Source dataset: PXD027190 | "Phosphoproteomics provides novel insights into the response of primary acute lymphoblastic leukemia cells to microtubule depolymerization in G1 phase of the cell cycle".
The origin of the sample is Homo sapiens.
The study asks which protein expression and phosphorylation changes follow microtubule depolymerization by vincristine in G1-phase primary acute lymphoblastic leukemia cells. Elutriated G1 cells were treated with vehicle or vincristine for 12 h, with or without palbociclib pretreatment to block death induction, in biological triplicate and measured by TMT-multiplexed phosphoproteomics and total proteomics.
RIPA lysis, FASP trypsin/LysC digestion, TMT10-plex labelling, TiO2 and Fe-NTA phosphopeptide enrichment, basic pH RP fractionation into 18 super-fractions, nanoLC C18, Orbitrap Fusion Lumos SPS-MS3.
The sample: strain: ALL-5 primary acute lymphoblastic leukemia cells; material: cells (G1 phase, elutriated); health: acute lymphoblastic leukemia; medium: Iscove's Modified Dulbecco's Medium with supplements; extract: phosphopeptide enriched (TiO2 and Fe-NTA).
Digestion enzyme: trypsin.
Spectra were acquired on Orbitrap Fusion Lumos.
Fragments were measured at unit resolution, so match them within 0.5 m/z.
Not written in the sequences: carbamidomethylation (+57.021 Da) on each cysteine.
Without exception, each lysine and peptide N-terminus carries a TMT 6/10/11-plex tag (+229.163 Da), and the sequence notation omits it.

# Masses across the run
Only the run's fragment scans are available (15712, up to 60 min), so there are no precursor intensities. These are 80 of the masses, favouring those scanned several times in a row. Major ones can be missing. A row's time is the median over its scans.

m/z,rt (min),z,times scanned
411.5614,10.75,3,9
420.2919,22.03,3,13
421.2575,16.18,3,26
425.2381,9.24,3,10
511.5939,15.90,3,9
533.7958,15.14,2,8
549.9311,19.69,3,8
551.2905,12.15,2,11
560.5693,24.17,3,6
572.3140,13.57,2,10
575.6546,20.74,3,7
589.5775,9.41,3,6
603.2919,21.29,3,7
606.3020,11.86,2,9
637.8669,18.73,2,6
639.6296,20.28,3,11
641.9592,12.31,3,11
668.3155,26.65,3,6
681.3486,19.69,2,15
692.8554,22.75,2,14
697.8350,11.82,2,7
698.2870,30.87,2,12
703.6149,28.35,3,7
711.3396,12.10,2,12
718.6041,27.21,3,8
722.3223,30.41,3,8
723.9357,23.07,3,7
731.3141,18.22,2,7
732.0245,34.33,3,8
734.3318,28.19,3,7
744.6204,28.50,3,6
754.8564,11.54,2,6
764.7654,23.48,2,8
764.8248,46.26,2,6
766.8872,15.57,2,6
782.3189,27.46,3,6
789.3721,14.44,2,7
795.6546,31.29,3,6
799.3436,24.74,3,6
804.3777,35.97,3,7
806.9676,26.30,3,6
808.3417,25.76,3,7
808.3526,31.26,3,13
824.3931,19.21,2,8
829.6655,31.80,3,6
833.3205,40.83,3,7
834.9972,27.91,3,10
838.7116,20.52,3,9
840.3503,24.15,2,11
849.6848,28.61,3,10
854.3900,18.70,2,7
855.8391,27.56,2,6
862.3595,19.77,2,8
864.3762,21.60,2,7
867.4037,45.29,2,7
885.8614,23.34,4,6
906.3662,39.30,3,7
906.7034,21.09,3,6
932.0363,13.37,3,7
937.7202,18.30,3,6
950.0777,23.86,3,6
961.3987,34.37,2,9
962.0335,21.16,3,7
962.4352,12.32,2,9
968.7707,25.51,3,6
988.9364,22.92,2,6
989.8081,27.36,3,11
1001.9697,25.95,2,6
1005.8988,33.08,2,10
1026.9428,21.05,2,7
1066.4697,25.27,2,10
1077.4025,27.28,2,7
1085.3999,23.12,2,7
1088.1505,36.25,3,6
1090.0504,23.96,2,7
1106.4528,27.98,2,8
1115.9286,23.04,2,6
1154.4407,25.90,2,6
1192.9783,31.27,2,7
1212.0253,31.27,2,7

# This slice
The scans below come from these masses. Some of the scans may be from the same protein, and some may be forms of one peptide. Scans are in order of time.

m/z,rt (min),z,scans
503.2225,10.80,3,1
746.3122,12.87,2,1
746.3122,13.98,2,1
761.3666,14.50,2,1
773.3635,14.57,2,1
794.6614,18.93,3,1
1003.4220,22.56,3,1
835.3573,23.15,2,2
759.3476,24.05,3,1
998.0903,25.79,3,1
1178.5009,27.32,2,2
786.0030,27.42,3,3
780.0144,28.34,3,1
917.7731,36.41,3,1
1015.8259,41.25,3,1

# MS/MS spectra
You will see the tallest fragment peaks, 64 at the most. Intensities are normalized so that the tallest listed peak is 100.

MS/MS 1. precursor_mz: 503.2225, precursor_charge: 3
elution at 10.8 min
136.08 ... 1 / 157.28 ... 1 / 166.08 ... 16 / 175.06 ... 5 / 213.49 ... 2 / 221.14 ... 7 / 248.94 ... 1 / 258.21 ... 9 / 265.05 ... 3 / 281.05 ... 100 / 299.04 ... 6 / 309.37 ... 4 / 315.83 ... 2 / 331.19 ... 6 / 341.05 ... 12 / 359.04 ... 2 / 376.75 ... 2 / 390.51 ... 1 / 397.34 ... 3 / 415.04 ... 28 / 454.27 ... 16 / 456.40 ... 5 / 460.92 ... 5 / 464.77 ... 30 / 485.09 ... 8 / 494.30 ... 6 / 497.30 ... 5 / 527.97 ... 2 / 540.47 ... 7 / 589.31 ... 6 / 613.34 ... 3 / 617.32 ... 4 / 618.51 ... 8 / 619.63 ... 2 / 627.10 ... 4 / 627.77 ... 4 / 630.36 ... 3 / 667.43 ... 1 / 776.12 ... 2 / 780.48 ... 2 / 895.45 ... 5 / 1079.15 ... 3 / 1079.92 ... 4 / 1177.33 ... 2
Annotated peaks:
175.06,y1
331.19,y2
166.08,y2++
613.34,y4
527.97,y7++
454.27,b2
617.32,b3
309.37,b3++
780.48,b4
895.45,b5
1177.33,b7
258.21,y4-H3PO4++
630.36,y5-H3PO4
315.83,y5-H3PO4++
397.34,y6-H3PO4++
540.47,b7-H3PO4++
618.51,b8-H3PO4++
497.30,prec-H2O+++
136.08,imm. Y
Rank 1: SHYYDS[+79.9663]DRR
Match probability: 99%
Source protein: Histone-lysine N-methyltransferase SETD2 (SETD2, Q9BYW2)

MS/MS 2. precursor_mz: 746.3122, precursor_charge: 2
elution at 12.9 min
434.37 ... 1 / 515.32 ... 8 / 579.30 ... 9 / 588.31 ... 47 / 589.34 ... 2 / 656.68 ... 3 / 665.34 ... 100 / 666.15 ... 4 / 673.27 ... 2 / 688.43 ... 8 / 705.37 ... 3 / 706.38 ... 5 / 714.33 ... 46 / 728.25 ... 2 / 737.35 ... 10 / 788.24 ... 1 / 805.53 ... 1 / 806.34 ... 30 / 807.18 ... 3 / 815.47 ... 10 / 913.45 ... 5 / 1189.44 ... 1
Annotated peaks:
588.31,y5
913.45,y8
579.30,b3
1189.44,b9
714.33,y7-H3PO4
815.47,y8-H3PO4
806.34,b6-H3PO4
589.34,y5 isotope
807.18,b6-H3PO4 isotope
Rank 1: M[+15.9949]SDTGS[+79.9663]PGMQR
Match probability: 98%
Source protein: Kinesin-like protein KIF1B (KIF1B, O60333)

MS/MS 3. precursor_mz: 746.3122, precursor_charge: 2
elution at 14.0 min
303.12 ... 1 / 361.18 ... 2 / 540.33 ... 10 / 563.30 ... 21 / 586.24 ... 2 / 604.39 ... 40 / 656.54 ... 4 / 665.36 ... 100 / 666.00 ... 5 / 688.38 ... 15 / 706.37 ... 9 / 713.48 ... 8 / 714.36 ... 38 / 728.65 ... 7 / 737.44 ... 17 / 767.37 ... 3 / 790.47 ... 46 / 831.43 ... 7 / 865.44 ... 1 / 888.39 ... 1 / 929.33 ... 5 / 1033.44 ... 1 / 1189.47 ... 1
Annotated peaks:
303.12,y2
604.39,y5
929.33,y8
361.18,b1
563.30,b3
888.39,b6
1189.47,b9
831.43,y8-H3PO4
1033.44,y10-H3PO4
790.47,b6-H3PO4
737.44,prec-H2O++
Rank 1: MSDTGS[+79.9663]PGM[+15.9949]QR
Match probability: 85%
Source protein: Kinesin-like protein KIF1B (KIF1B, O60333)

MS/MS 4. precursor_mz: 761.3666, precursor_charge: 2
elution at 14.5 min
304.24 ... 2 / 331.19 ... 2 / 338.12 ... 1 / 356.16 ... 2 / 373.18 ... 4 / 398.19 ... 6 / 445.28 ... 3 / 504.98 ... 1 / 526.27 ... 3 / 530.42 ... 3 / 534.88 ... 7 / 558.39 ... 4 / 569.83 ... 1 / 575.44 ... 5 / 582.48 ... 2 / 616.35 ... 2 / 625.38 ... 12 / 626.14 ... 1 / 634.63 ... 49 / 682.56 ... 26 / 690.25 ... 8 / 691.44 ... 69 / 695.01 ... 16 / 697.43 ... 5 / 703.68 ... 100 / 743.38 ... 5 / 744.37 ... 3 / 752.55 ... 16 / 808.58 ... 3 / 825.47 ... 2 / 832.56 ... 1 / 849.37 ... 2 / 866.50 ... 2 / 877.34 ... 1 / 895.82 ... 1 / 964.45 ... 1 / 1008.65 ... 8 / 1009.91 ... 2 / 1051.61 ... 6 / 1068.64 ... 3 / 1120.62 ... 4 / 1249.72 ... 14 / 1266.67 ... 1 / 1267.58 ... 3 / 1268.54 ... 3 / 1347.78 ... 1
Annotated peaks:
304.24,y2
445.28,b2
558.39,b3
808.58,b5
1051.61,b7
373.18,y3-H3PO4
616.35,y5-H3PO4
697.43,y5-NH3
866.50,y7-H3PO4
1120.62,b8-H3PO4
1249.72,b9-H3PO4
625.38,b9-H3PO4++
530.42,a3
752.55,prec-H2O++
Rank 1: TNLSYSRS[+79.9663]ER
Match probability: 98%
Source protein: Histone-lysine N-methyltransferase SETD2 (SETD2, Q9BYW2)

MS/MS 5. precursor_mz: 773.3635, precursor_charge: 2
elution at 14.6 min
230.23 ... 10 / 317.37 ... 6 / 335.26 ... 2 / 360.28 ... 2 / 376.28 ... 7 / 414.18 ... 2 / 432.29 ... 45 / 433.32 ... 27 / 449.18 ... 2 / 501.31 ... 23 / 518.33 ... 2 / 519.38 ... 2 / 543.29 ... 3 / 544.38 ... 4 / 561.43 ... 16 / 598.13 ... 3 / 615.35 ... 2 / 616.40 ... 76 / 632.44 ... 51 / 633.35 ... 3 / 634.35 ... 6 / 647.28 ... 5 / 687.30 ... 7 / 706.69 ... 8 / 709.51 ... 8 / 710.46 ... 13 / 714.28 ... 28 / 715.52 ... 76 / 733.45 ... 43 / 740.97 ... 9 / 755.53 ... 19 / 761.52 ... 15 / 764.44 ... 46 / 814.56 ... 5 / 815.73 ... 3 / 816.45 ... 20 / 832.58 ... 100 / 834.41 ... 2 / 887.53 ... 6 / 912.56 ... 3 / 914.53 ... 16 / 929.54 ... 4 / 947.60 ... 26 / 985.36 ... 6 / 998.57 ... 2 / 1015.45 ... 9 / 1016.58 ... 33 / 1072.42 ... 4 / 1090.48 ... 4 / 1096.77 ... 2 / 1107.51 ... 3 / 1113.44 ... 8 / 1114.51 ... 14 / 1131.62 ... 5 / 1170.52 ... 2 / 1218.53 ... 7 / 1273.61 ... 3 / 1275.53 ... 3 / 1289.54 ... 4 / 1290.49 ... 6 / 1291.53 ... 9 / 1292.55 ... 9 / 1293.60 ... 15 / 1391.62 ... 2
Annotated peaks:
376.28,y1
433.32,y2
561.43,y3
632.44,y4
761.52,y5
832.58,y6
947.60,y7
1114.51,y8
317.37,b1
432.29,b2
714.28,b4
914.53,b6
985.36,b7
1113.44,b8
1170.52,b9
544.38,y3-NH3
814.56,y6-H2O
929.54,y7-H2O
1016.58,y8-H3PO4
1131.62,y9-H3PO4
414.18,b2-H2O
501.31,b3-H3PO4
616.40,b4-H3PO4
687.30,b5-H3PO4
816.45,b6-H3PO4
887.53,b7-H3PO4
1015.45,b8-H3PO4
1072.42,b9-H3PO4
764.44,prec-H2O++
633.35,y4 isotope
815.73,y6-H2O isotope
Rank 1: SDS[+79.9663]DAEAQGK
Match probability: 99%
Source protein: 5'-AMP-activated protein kinase catalytic subunit alpha-1 (PRKAA1, Q13131)

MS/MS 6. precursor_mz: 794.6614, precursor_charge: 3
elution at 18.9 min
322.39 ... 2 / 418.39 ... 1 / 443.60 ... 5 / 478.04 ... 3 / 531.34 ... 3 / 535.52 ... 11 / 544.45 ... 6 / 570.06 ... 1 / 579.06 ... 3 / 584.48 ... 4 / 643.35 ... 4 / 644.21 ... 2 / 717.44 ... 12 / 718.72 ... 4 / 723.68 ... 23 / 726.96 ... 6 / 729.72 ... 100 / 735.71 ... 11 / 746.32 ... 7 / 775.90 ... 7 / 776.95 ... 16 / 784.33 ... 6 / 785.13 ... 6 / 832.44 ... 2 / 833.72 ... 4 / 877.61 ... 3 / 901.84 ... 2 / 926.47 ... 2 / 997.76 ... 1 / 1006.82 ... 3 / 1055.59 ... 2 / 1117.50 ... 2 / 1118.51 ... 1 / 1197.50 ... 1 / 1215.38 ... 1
Annotated peaks:
531.34,y4
717.44,y6
832.44,y7
443.60,b5++
584.48,b7++
775.90,b10++
833.72,b11++
1117.50,y10-H3PO4
478.04,b6-H3PO4++
535.52,b7-H3PO4++
579.06,b8-H3PO4++
726.96,b10-H3PO4++
784.33,b11-H3PO4++
877.61,b13-H3PO4++
1055.59,b16-H3PO4++
1118.51,y10-H3PO4 isotope
Rank 1: RQEIES[+79.9663]DSES[+79.9663]DGELQDR
Match probability: 80%
Other contenders: RQEIES[+79.9663]DS[+79.9663]ESDGELQDR, probability 15%; RQEIESDS[+79.9663]ES[+79.9663]DGELQDR, probability 5%
The fragments leave the site open.
Source protein: Histone-lysine N-methyltransferase SETD2 (SETD2, Q9BYW2)

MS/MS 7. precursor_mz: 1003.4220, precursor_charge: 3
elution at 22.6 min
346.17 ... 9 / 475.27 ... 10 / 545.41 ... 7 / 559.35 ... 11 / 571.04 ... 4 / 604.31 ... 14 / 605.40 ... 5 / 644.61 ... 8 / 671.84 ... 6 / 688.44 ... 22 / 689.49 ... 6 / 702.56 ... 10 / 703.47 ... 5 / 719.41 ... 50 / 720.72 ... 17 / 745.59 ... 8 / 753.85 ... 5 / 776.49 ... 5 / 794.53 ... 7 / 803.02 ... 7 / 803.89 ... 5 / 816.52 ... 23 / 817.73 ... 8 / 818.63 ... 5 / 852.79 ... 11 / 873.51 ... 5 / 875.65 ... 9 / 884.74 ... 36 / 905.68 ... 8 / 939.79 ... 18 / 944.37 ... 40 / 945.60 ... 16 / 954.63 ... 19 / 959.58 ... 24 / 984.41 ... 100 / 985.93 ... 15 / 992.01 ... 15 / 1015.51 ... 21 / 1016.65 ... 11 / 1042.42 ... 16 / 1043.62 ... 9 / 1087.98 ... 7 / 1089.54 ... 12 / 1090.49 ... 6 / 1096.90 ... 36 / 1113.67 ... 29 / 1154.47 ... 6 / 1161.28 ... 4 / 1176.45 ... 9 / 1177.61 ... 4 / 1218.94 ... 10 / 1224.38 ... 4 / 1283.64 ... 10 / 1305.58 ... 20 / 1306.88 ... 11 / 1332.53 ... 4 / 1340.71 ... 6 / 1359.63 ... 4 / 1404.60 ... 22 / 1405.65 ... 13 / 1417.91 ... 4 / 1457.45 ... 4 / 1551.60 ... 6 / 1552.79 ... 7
Annotated peaks:
346.17,y3
475.27,y4
604.31,y5
719.41,y6
1042.42,y9
1113.67,y10
671.84,y12++
1457.45,y13
803.02,y14++
852.79,y15++
1096.90,y20++
1161.28,y22++
559.35,b3
688.44,b4
745.59,b5
816.52,b6
873.51,b7
1089.54,b9
1305.58,b11
1404.60,b12
1551.60,b13
776.49,b13++
884.74,b15++
984.41,b17++
1417.91,b25++
944.37,y9-H3PO4
1015.51,y10-H3PO4
1359.63,y13-H3PO4
753.85,y14-H3PO4++
875.65,b15-H2O++
1218.94,b22-H3PO4++
1176.45,b10 or y23-H3PO4++
605.40,y5 isotope
689.49,b4 isotope
1016.65,y10-H3PO4 isotope
1043.62,y9 isotope
1090.49,b9 isotope
1405.65,b12 isotope
1552.79,b13 isotope
Rank 1: DTLEGAGDTSEVM[+15.9949]DTQAGS[+79.9663]VDEENGR
Match probability: 98%
Source protein: Set1/Ash2 histone methyltransferase complex subunit ASH2 (ASH2L, Q9UBL3)

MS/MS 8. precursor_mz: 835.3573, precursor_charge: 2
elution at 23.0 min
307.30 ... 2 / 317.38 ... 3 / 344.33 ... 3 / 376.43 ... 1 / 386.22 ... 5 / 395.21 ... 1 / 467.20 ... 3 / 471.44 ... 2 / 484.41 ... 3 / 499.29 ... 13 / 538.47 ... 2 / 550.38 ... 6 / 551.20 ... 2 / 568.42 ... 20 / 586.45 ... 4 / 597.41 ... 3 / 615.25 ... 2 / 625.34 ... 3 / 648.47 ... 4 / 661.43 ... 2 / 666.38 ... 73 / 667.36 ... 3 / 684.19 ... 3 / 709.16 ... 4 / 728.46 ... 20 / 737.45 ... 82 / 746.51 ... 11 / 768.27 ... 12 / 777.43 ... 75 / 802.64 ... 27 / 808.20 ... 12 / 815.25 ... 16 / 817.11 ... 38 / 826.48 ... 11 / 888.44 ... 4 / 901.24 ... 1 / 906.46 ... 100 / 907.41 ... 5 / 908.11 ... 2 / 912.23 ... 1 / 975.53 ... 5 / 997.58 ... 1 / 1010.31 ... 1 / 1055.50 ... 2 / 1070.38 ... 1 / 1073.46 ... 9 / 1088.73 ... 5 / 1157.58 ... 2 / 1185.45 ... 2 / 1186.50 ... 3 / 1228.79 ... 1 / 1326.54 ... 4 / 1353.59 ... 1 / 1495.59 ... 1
Annotated peaks:
467.20,y3
538.47,y4
625.34,y5
906.46,y8
1073.46,y9
1186.50,y10
317.38,b1
484.41,b2
597.41,b3
1495.59,b11
888.44,y8-H2O
975.53,y9-H3PO4
1055.50,y9-H2O
1088.73,y10-H3PO4
386.22,b2-H3PO4
499.29,b3-H3PO4
666.38,b4-H3PO4
746.51,b4-H2O
1185.45,b9-H2O
826.48,prec-H2O++
667.36,b4-H3PO4 isotope
907.41,y8 isotope
Rank 1: SS[+79.9663]LS[+79.9663]PPSSAYER
Match probability: 60%
Other contenders: SS[+79.9663]LSPPS[+79.9663]SAYER, probability 25%; S[+79.9663]SLS[+79.9663]PPSSAYER, probability 5%
The fragments leave the site open.
Source protein: Histone-lysine N-methyltransferase SETD2 (SETD2, Q9BYW2)

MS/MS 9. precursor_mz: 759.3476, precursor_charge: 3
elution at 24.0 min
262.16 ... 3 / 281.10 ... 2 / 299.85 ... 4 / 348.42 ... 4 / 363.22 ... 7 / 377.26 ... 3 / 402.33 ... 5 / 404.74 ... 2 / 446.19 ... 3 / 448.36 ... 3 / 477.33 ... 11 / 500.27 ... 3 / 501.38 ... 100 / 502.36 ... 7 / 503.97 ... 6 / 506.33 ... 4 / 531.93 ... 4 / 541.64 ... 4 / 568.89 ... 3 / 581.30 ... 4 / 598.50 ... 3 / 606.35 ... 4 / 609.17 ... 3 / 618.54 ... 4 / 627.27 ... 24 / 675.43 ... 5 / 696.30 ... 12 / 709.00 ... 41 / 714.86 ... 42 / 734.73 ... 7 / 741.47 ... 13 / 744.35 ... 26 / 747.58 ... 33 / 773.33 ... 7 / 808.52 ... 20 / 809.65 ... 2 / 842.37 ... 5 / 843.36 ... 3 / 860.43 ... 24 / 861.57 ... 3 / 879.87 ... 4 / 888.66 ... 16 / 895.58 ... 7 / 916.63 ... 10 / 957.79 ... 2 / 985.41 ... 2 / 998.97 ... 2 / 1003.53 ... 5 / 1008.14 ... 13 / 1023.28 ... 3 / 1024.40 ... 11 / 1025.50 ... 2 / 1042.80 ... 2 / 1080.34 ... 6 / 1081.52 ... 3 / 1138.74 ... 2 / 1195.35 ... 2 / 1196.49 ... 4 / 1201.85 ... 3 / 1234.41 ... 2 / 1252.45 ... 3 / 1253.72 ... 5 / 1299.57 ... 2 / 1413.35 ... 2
Annotated peaks:
262.16,y2
363.22,y3
477.33,y4
606.35,y5
773.33,y6
860.43,y7
1023.28,y8
1080.34,y9
1252.45,y11
734.73,y13++
888.66,y16++
402.33,b2
501.38,b3
808.52,b6
895.58,b7
1253.72,b11
709.00,b12++
1008.14,b17++
675.43,y6-H3PO4
842.37,y7-H2O
502.36,b3 isotope
809.65,b6 isotope
861.57,y7 isotope
Rank 1: TAVPPLSEGDGYSS[+79.9663]ENTSR
Match probability: 95%
Source protein: Histone-lysine N-methyltransferase SETD2 (SETD2, Q9BYW2)

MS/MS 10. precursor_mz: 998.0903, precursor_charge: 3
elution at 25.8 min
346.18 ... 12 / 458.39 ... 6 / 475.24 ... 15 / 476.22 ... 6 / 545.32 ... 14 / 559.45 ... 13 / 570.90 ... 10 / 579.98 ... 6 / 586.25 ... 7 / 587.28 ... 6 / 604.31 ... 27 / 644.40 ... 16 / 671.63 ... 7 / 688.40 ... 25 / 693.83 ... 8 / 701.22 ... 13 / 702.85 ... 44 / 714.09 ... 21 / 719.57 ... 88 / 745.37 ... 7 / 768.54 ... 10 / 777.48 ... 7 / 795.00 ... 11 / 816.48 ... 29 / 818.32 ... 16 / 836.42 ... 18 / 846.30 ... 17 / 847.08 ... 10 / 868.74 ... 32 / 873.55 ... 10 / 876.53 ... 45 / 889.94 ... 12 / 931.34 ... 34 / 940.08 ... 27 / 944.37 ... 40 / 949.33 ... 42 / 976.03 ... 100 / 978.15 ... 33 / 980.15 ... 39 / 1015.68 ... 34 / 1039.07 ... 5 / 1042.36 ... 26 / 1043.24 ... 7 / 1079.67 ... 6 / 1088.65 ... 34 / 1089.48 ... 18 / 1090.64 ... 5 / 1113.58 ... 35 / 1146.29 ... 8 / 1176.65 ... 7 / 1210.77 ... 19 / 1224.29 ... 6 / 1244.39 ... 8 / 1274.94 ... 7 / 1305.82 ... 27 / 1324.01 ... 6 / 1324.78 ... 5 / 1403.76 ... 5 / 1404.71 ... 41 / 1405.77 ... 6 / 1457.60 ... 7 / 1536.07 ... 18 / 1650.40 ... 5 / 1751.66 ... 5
Relative to scan 7, the neutral mass is about 16.00 Da lighter. Recurring here: that scan's b12, y3, y4, y5, y6, y9, y10 and y13. Moved by the same mass, divided by the ion's charge: scan 7's b13++ to 768.54, b15++ to 876.53, b17++ to 976.03, y14++ to 795.00.
Annotated peaks:
346.18,y3
475.24,y4
604.31,y5
719.57,y6
818.32,y7
1042.36,y9
1113.58,y10
1457.60,y13
795.00,y14++
559.45,b3
688.40,b4
745.37,b5
816.48,b6
873.55,b7
545.32,b9++
1176.65,b10
1305.82,b11
1404.71,b12
702.85,b12++
768.54,b13++
1751.66,b15
876.53,b15++
976.03,b17++
1324.01,b23++
458.39,y4-NH3
586.25,y5-H2O
701.22,y6-H2O
944.37,y9-H3PO4
1015.68,y10-H3PO4
931.34,b16-H2O++
1039.07,b19-H3PO4++
1146.29,b21-H3PO4++
1210.77,b22-H3PO4++
476.22,y4 isotope
1043.24,y9 isotope
1405.77,b12 isotope
Rank 1: DTLEGAGDTSEVMDTQAGS[+79.9663]VDEENGR
Match probability: 99%
Source protein: Set1/Ash2 histone methyltransferase complex subunit ASH2 (ASH2L, Q9UBL3)

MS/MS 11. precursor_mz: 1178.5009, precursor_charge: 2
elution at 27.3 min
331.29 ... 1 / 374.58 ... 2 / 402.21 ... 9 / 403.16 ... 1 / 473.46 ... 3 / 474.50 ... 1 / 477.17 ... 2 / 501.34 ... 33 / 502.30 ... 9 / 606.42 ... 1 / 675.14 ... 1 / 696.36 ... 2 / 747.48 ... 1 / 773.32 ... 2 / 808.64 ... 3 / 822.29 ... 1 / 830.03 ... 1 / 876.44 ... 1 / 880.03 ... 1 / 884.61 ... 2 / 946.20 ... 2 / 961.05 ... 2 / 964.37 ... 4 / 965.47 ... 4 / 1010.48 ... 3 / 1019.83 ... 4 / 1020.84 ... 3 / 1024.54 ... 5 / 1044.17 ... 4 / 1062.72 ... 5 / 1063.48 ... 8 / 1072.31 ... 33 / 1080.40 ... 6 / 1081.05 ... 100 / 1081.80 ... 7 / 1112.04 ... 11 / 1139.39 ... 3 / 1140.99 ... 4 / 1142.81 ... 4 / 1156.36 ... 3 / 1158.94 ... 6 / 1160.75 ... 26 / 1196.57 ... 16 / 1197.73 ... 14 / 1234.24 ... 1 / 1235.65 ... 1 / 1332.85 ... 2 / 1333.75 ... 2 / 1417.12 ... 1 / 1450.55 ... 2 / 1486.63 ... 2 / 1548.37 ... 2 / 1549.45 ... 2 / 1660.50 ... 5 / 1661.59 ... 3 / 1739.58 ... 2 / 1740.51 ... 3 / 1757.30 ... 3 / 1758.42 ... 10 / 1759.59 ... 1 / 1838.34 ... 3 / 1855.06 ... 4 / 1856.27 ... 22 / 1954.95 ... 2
Relative to scan 9, this peptide measures about 79.97 Da heavier. Shared peaks include that scan's b2, b3, b6, y4 and y6.
Annotated peaks:
477.17,y4
773.32,y6
1758.42,y15
402.21,b2
501.34,b3
808.64,b6
1024.54,b8
1196.57,b10
1450.55,y13-H3PO4
1660.50,y15-H3PO4
1740.51,y15-H2O
964.37,y18-H3PO4++
1063.48,b9-H2O
473.46,a3
403.16,b2 isotope
502.30,b3 isotope
1197.73,b10 isotope
1759.59,y15 isotope
Rank 1: TAVPPLSEGDGYS[+79.9663]S[+79.9663]ENTSR
Match probability: 80%
Other contenders: TAVPPLSEGDGY[+79.9663]SS[+79.9663]ENTSR, probability 5%; TAVPPLSEGDGYS[+79.9663]SENTS[+79.9663]R, probability 5%
The fragments leave the site open.
Source protein: Histone-lysine N-methyltransferase SETD2 (SETD2, Q9BYW2)

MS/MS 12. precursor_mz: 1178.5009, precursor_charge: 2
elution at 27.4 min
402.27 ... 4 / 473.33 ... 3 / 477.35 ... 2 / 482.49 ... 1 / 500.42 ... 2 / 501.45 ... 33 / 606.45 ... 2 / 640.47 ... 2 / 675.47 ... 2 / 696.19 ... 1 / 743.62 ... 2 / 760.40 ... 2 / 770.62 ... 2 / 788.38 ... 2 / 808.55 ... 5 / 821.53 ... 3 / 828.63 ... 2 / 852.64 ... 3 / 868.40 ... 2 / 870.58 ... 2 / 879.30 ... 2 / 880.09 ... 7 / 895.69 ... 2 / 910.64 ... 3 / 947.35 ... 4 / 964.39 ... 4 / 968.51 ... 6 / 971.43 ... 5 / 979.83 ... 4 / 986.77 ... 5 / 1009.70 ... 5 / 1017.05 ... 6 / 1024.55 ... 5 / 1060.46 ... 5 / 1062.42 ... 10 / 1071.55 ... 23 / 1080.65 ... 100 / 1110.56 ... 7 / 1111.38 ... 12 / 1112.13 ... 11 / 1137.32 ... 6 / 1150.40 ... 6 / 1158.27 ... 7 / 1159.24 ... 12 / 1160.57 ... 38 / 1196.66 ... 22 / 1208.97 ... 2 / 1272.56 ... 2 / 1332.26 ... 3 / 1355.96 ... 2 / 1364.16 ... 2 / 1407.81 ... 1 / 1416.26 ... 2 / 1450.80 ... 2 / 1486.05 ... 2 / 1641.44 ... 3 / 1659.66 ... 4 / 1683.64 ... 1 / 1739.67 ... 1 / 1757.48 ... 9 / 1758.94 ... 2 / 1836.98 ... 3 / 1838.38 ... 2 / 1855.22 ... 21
Compared with scan 9, this peptide measures about 79.97 Da heavier. The peaks in common include that scan's b2, b3, b6, b7 and y4. Moved by the same mass: that scan's y9 to 1160.57, y11 to 1332.26.
Annotated peaks:
477.35,y4
1160.57,y9
1332.26,y11
402.27,b2
501.45,b3
808.55,b6
895.69,b7
1024.55,b8
1196.66,b10
675.47,y6-H3PO4
1062.42,y9-H3PO4
1757.48,y16-H3PO4
964.39,y18-H3PO4++
473.33,a3
Rank 1: TAVPPLSEGDGYS[+79.9663]S[+79.9663]ENTSR
Match probability: 80%
Other contenders: TAVPPLSEGDGYS[+79.9663]SENTS[+79.9663]R, probability 5%
The fragments leave the site open.
Source protein: Histone-lysine N-methyltransferase SETD2 (SETD2, Q9BYW2)

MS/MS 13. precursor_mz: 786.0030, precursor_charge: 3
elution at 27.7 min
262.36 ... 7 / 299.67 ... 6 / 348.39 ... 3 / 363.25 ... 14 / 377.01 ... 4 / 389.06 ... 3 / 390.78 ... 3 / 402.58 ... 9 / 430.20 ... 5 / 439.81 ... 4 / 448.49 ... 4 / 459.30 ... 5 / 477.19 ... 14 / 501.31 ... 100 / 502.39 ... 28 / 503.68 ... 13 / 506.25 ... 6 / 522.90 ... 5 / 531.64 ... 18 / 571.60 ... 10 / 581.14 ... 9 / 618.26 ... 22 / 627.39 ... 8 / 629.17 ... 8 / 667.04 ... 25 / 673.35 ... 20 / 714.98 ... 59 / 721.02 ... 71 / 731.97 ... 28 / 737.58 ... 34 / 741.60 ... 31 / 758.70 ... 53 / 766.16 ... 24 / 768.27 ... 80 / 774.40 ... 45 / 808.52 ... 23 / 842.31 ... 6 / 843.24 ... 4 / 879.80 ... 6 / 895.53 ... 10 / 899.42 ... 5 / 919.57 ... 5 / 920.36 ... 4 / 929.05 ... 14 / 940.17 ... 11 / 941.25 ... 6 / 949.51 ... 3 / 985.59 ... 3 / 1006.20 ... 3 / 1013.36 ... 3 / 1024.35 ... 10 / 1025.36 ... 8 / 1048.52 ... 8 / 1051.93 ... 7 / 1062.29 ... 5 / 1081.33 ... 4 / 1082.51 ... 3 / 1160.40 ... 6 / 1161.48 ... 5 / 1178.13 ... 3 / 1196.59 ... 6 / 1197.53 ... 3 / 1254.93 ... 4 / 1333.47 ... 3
Annotated peaks:
363.25,y3
477.19,y4
940.17,y7
1160.40,y9
581.14,y9++
667.04,y11++
774.40,y13++
1013.36,y18++
501.31,b3
808.52,b6
895.53,b7
1024.35,b8
1196.59,b10
627.39,b11++
459.30,y4-H2O
842.31,y7-H3PO4
1062.29,y9-H3PO4
531.64,y9-H3PO4++
571.60,y9-H2O++
629.17,y10-H2O++
766.16,y13-H2O++ or y13-NH3++
502.39,b3 isotope
941.25,y7 isotope
1025.36,b8 isotope
1161.48,y9 isotope
1197.53,b10 isotope
Rank 1: TAVPPLSEGDGYS[+79.9663]S[+79.9663]ENTSR
Match probability: 45%
Other contenders: TAVPPLSEGDGY[+79.9663]SS[+79.9663]ENTSR, probability 20%; TAVPPLSEGDGY[+79.9663]S[+79.9663]SENTSR, probability 15%; TAVPPLSEGDGYS[+79.9663]SENTS[+79.9663]R, probability 5%
The fragments leave the site open.
Source protein: Histone-lysine N-methyltransferase SETD2 (SETD2, Q9BYW2)

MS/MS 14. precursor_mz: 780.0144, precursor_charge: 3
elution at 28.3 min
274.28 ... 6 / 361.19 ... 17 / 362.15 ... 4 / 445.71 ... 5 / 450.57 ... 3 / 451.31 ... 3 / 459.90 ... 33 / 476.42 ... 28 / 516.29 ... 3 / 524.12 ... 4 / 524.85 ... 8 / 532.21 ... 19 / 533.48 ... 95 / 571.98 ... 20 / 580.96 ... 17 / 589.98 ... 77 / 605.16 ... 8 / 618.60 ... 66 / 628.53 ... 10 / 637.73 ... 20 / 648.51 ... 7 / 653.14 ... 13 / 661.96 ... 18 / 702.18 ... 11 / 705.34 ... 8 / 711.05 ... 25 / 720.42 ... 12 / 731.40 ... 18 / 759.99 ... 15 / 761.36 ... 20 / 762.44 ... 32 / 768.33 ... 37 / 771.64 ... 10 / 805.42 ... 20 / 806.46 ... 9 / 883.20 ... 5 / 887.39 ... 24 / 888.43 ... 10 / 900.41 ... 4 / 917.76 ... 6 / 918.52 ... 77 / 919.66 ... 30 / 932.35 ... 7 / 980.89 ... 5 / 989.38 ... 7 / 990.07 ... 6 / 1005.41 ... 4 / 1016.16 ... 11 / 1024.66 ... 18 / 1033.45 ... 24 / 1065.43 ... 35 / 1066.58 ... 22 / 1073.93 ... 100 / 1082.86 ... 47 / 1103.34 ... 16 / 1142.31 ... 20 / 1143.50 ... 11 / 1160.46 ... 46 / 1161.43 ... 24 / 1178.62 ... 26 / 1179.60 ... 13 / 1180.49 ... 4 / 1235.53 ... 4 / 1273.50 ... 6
Annotated peaks:
274.28,y2
361.19,y3
476.42,y4
887.39,y7
1103.34,y9
1160.46,y10
1273.50,y11
637.73,y11++
711.05,y12++
805.42,b6
918.52,b7
1065.43,b8
533.48,b8++
1178.62,b9
589.98,b9++
618.60,b10++
989.38,b16++
1082.86,b18++
1005.41,y9-H3PO4
571.98,y10-H2O++
628.53,y11-H2O++
731.40,b5-NH3
900.41,b7-H2O
653.14,b11-H2O++
883.20,b15-H3PO4++
459.90,y8-H3PO4++ or b7++
532.21,b3 or y10-H3PO4++
580.96,y10++ or b9-H2O++
661.96,b11++ or y12-H3PO4++
720.42,y6 or a5
362.15,y3 isotope
806.46,b6 isotope
888.43,y7 isotope
919.66,b7 isotope
1066.58,b8 isotope
1161.43,y10 isotope
1179.60,b9 isotope
Rank 1: SSQSEGIFLGSES[+79.9663]DEDSVR
Match probability: 95%
Source protein: Histone-lysine N-methyltransferase SETD2 (SETD2, Q9BYW2)

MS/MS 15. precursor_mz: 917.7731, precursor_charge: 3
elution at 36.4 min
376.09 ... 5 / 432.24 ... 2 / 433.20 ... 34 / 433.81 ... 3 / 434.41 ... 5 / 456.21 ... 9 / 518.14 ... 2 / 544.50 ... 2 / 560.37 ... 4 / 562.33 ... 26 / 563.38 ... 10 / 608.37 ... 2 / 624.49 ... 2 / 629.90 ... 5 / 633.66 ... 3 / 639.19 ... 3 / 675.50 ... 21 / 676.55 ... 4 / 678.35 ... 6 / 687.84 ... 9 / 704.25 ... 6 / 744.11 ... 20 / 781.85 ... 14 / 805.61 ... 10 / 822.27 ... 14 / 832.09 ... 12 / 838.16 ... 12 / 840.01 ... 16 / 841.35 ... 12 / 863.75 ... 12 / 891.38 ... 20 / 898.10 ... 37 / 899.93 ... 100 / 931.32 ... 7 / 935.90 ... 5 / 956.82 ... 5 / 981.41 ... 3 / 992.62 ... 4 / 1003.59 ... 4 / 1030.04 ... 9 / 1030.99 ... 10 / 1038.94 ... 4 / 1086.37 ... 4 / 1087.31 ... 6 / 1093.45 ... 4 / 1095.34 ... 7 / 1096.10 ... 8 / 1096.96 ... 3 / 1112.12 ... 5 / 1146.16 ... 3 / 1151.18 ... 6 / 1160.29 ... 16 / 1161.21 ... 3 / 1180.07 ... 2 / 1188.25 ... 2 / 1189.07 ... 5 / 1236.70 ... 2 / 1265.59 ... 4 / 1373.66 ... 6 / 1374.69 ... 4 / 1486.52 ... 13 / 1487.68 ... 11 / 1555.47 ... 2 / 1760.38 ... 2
Annotated peaks:
376.09,y1
433.20,y2
562.33,y3
675.50,y4
891.38,y6
1265.59,y10
899.93,y15++
456.21,b2
1486.52,b11
744.11,b11++
1038.94,b17++
1095.34,b18++
1160.29,b19++
678.35,b10-H2O++
1030.04,b17-H2O++
1086.37,b18-H2O++
563.38,y3 isotope
676.55,y4 isotope
1487.68,b11 isotope
Rank 1: IIS[+79.9663]ENSM[+15.9949]DSAISDATSELEGK
Match probability: 50%
Other contenders: IISENS[+79.9663]M[+15.9949]DSAISDATSELEGK, probability 30%; IISENSM[+15.9949]DS[+79.9663]AISDATSELEGK, probability 15%
The fragments leave the site open.
Source protein: Histone-lysine N-methyltransferase SETD2 (SETD2, Q9BYW2)

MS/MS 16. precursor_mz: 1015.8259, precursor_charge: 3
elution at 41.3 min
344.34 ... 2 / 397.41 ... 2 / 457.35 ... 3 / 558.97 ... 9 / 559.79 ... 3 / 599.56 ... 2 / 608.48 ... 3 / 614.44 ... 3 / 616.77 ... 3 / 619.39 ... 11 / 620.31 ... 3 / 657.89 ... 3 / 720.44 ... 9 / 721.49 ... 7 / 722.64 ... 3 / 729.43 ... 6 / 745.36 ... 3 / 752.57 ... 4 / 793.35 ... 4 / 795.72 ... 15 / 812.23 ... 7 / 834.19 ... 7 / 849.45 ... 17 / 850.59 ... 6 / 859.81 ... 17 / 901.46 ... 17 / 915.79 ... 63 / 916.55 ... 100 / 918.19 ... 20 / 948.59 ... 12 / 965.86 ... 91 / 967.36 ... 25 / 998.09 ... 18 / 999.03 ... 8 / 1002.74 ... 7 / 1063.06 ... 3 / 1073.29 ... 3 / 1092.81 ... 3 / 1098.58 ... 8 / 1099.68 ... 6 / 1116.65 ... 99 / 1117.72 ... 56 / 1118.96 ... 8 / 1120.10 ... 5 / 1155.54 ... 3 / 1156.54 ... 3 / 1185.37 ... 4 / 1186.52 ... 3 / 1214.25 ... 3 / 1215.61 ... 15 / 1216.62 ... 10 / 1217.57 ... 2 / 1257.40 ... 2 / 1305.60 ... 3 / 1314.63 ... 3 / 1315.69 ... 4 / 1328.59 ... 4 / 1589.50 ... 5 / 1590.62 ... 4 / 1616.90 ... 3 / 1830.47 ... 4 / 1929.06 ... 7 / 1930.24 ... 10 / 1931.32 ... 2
Annotated peaks:
619.39,y5
720.44,y6
849.45,y7
948.59,y8
1116.65,y10
558.97,y10++
1215.61,y11
608.48,y11++
812.23,b5
1185.37,b8
1314.63,b9
859.81,b12++
915.79,b13++
965.86,b14++
1098.58,y10-H2O
457.35,b3-H3PO4
1929.06,b15-H3PO4
620.31,y5 isotope
850.59,y7 isotope
1186.52,b8 isotope
1930.24,b15-H3PO4 isotope
Rank 1: ASS[+79.9663]PCPEFEQFQIVPAVETPYLAR
Match probability: 80%
Other contenders: AS[+79.9663]SPCPEFEQFQIVPAVETPYLAR, probability 20%
The fragments leave the site open.
Source protein: Kinesin-like protein KIF1B (KIF1B, O60333)

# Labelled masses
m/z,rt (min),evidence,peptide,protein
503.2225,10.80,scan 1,SHYYDS[+79.9663]DRR,SETD2
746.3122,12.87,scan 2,M[+15.9949]SDTGS[+79.9663]PGMQR,KIF1B
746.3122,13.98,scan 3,MSDTGS[+79.9663]PGM[+15.9949]QR,KIF1B
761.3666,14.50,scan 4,TNLSYSRS[+79.9663]ER,SETD2
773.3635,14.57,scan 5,SDS[+79.9663]DAEAQGK,PRKAA1
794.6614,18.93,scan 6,RQEIES[+79.9663]DSES[+79.9663]DGELQDR (site uncertain),SETD2
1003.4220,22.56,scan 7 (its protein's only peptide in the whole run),DTLEGAGDTSEVM[+15.9949]DTQAGS[+79.9663]VDEENGR,ASH2L (rests on one peptide)
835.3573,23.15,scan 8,SS[+79.9663]LS[+79.9663]PPSSAYER (site uncertain),SETD2
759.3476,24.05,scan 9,TAVPPLSEGDGYSS[+79.9663]ENTSR,SETD2
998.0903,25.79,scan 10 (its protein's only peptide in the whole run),DTLEGAGDTSEVMDTQAGS[+79.9663]VDEENGR,ASH2L (rests on one peptide)
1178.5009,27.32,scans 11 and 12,TAVPPLSEGDGYS[+79.9663]S[+79.9663]ENTSR (site uncertain),SETD2
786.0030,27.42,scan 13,TAVPPLSEGDGYS[+79.9663]S[+79.9663]ENTSR (site uncertain),SETD2
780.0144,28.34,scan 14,SSQSEGIFLGSES[+79.9663]DEDSVR,SETD2
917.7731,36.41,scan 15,IIS[+79.9663]ENSM[+15.9949]DSAISDATSELEGK (site uncertain),SETD2
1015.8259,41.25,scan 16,ASS[+79.9663]PCPEFEQFQIVPAVETPYLAR (site uncertain),KIF1B

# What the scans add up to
- Scans 1, 4, 6, 8, 9, 11, 12, 13, 14 and 15: 7 peptides of Histone-lysine N-methyltransferase SETD2 (SETD2, Q9BYW2). These scans cover residues 311-329, 415-433, 1408-1424, 1832-1850, 1883-1903 and 2079-2090 of its 2564 residues.
- Scans 2, 3 and 16: 2 peptides of Kinesin-like protein KIF1B (KIF1B, O60333). These scans cover residues 1449-1459 and 1657-1680 of its 1816 residues.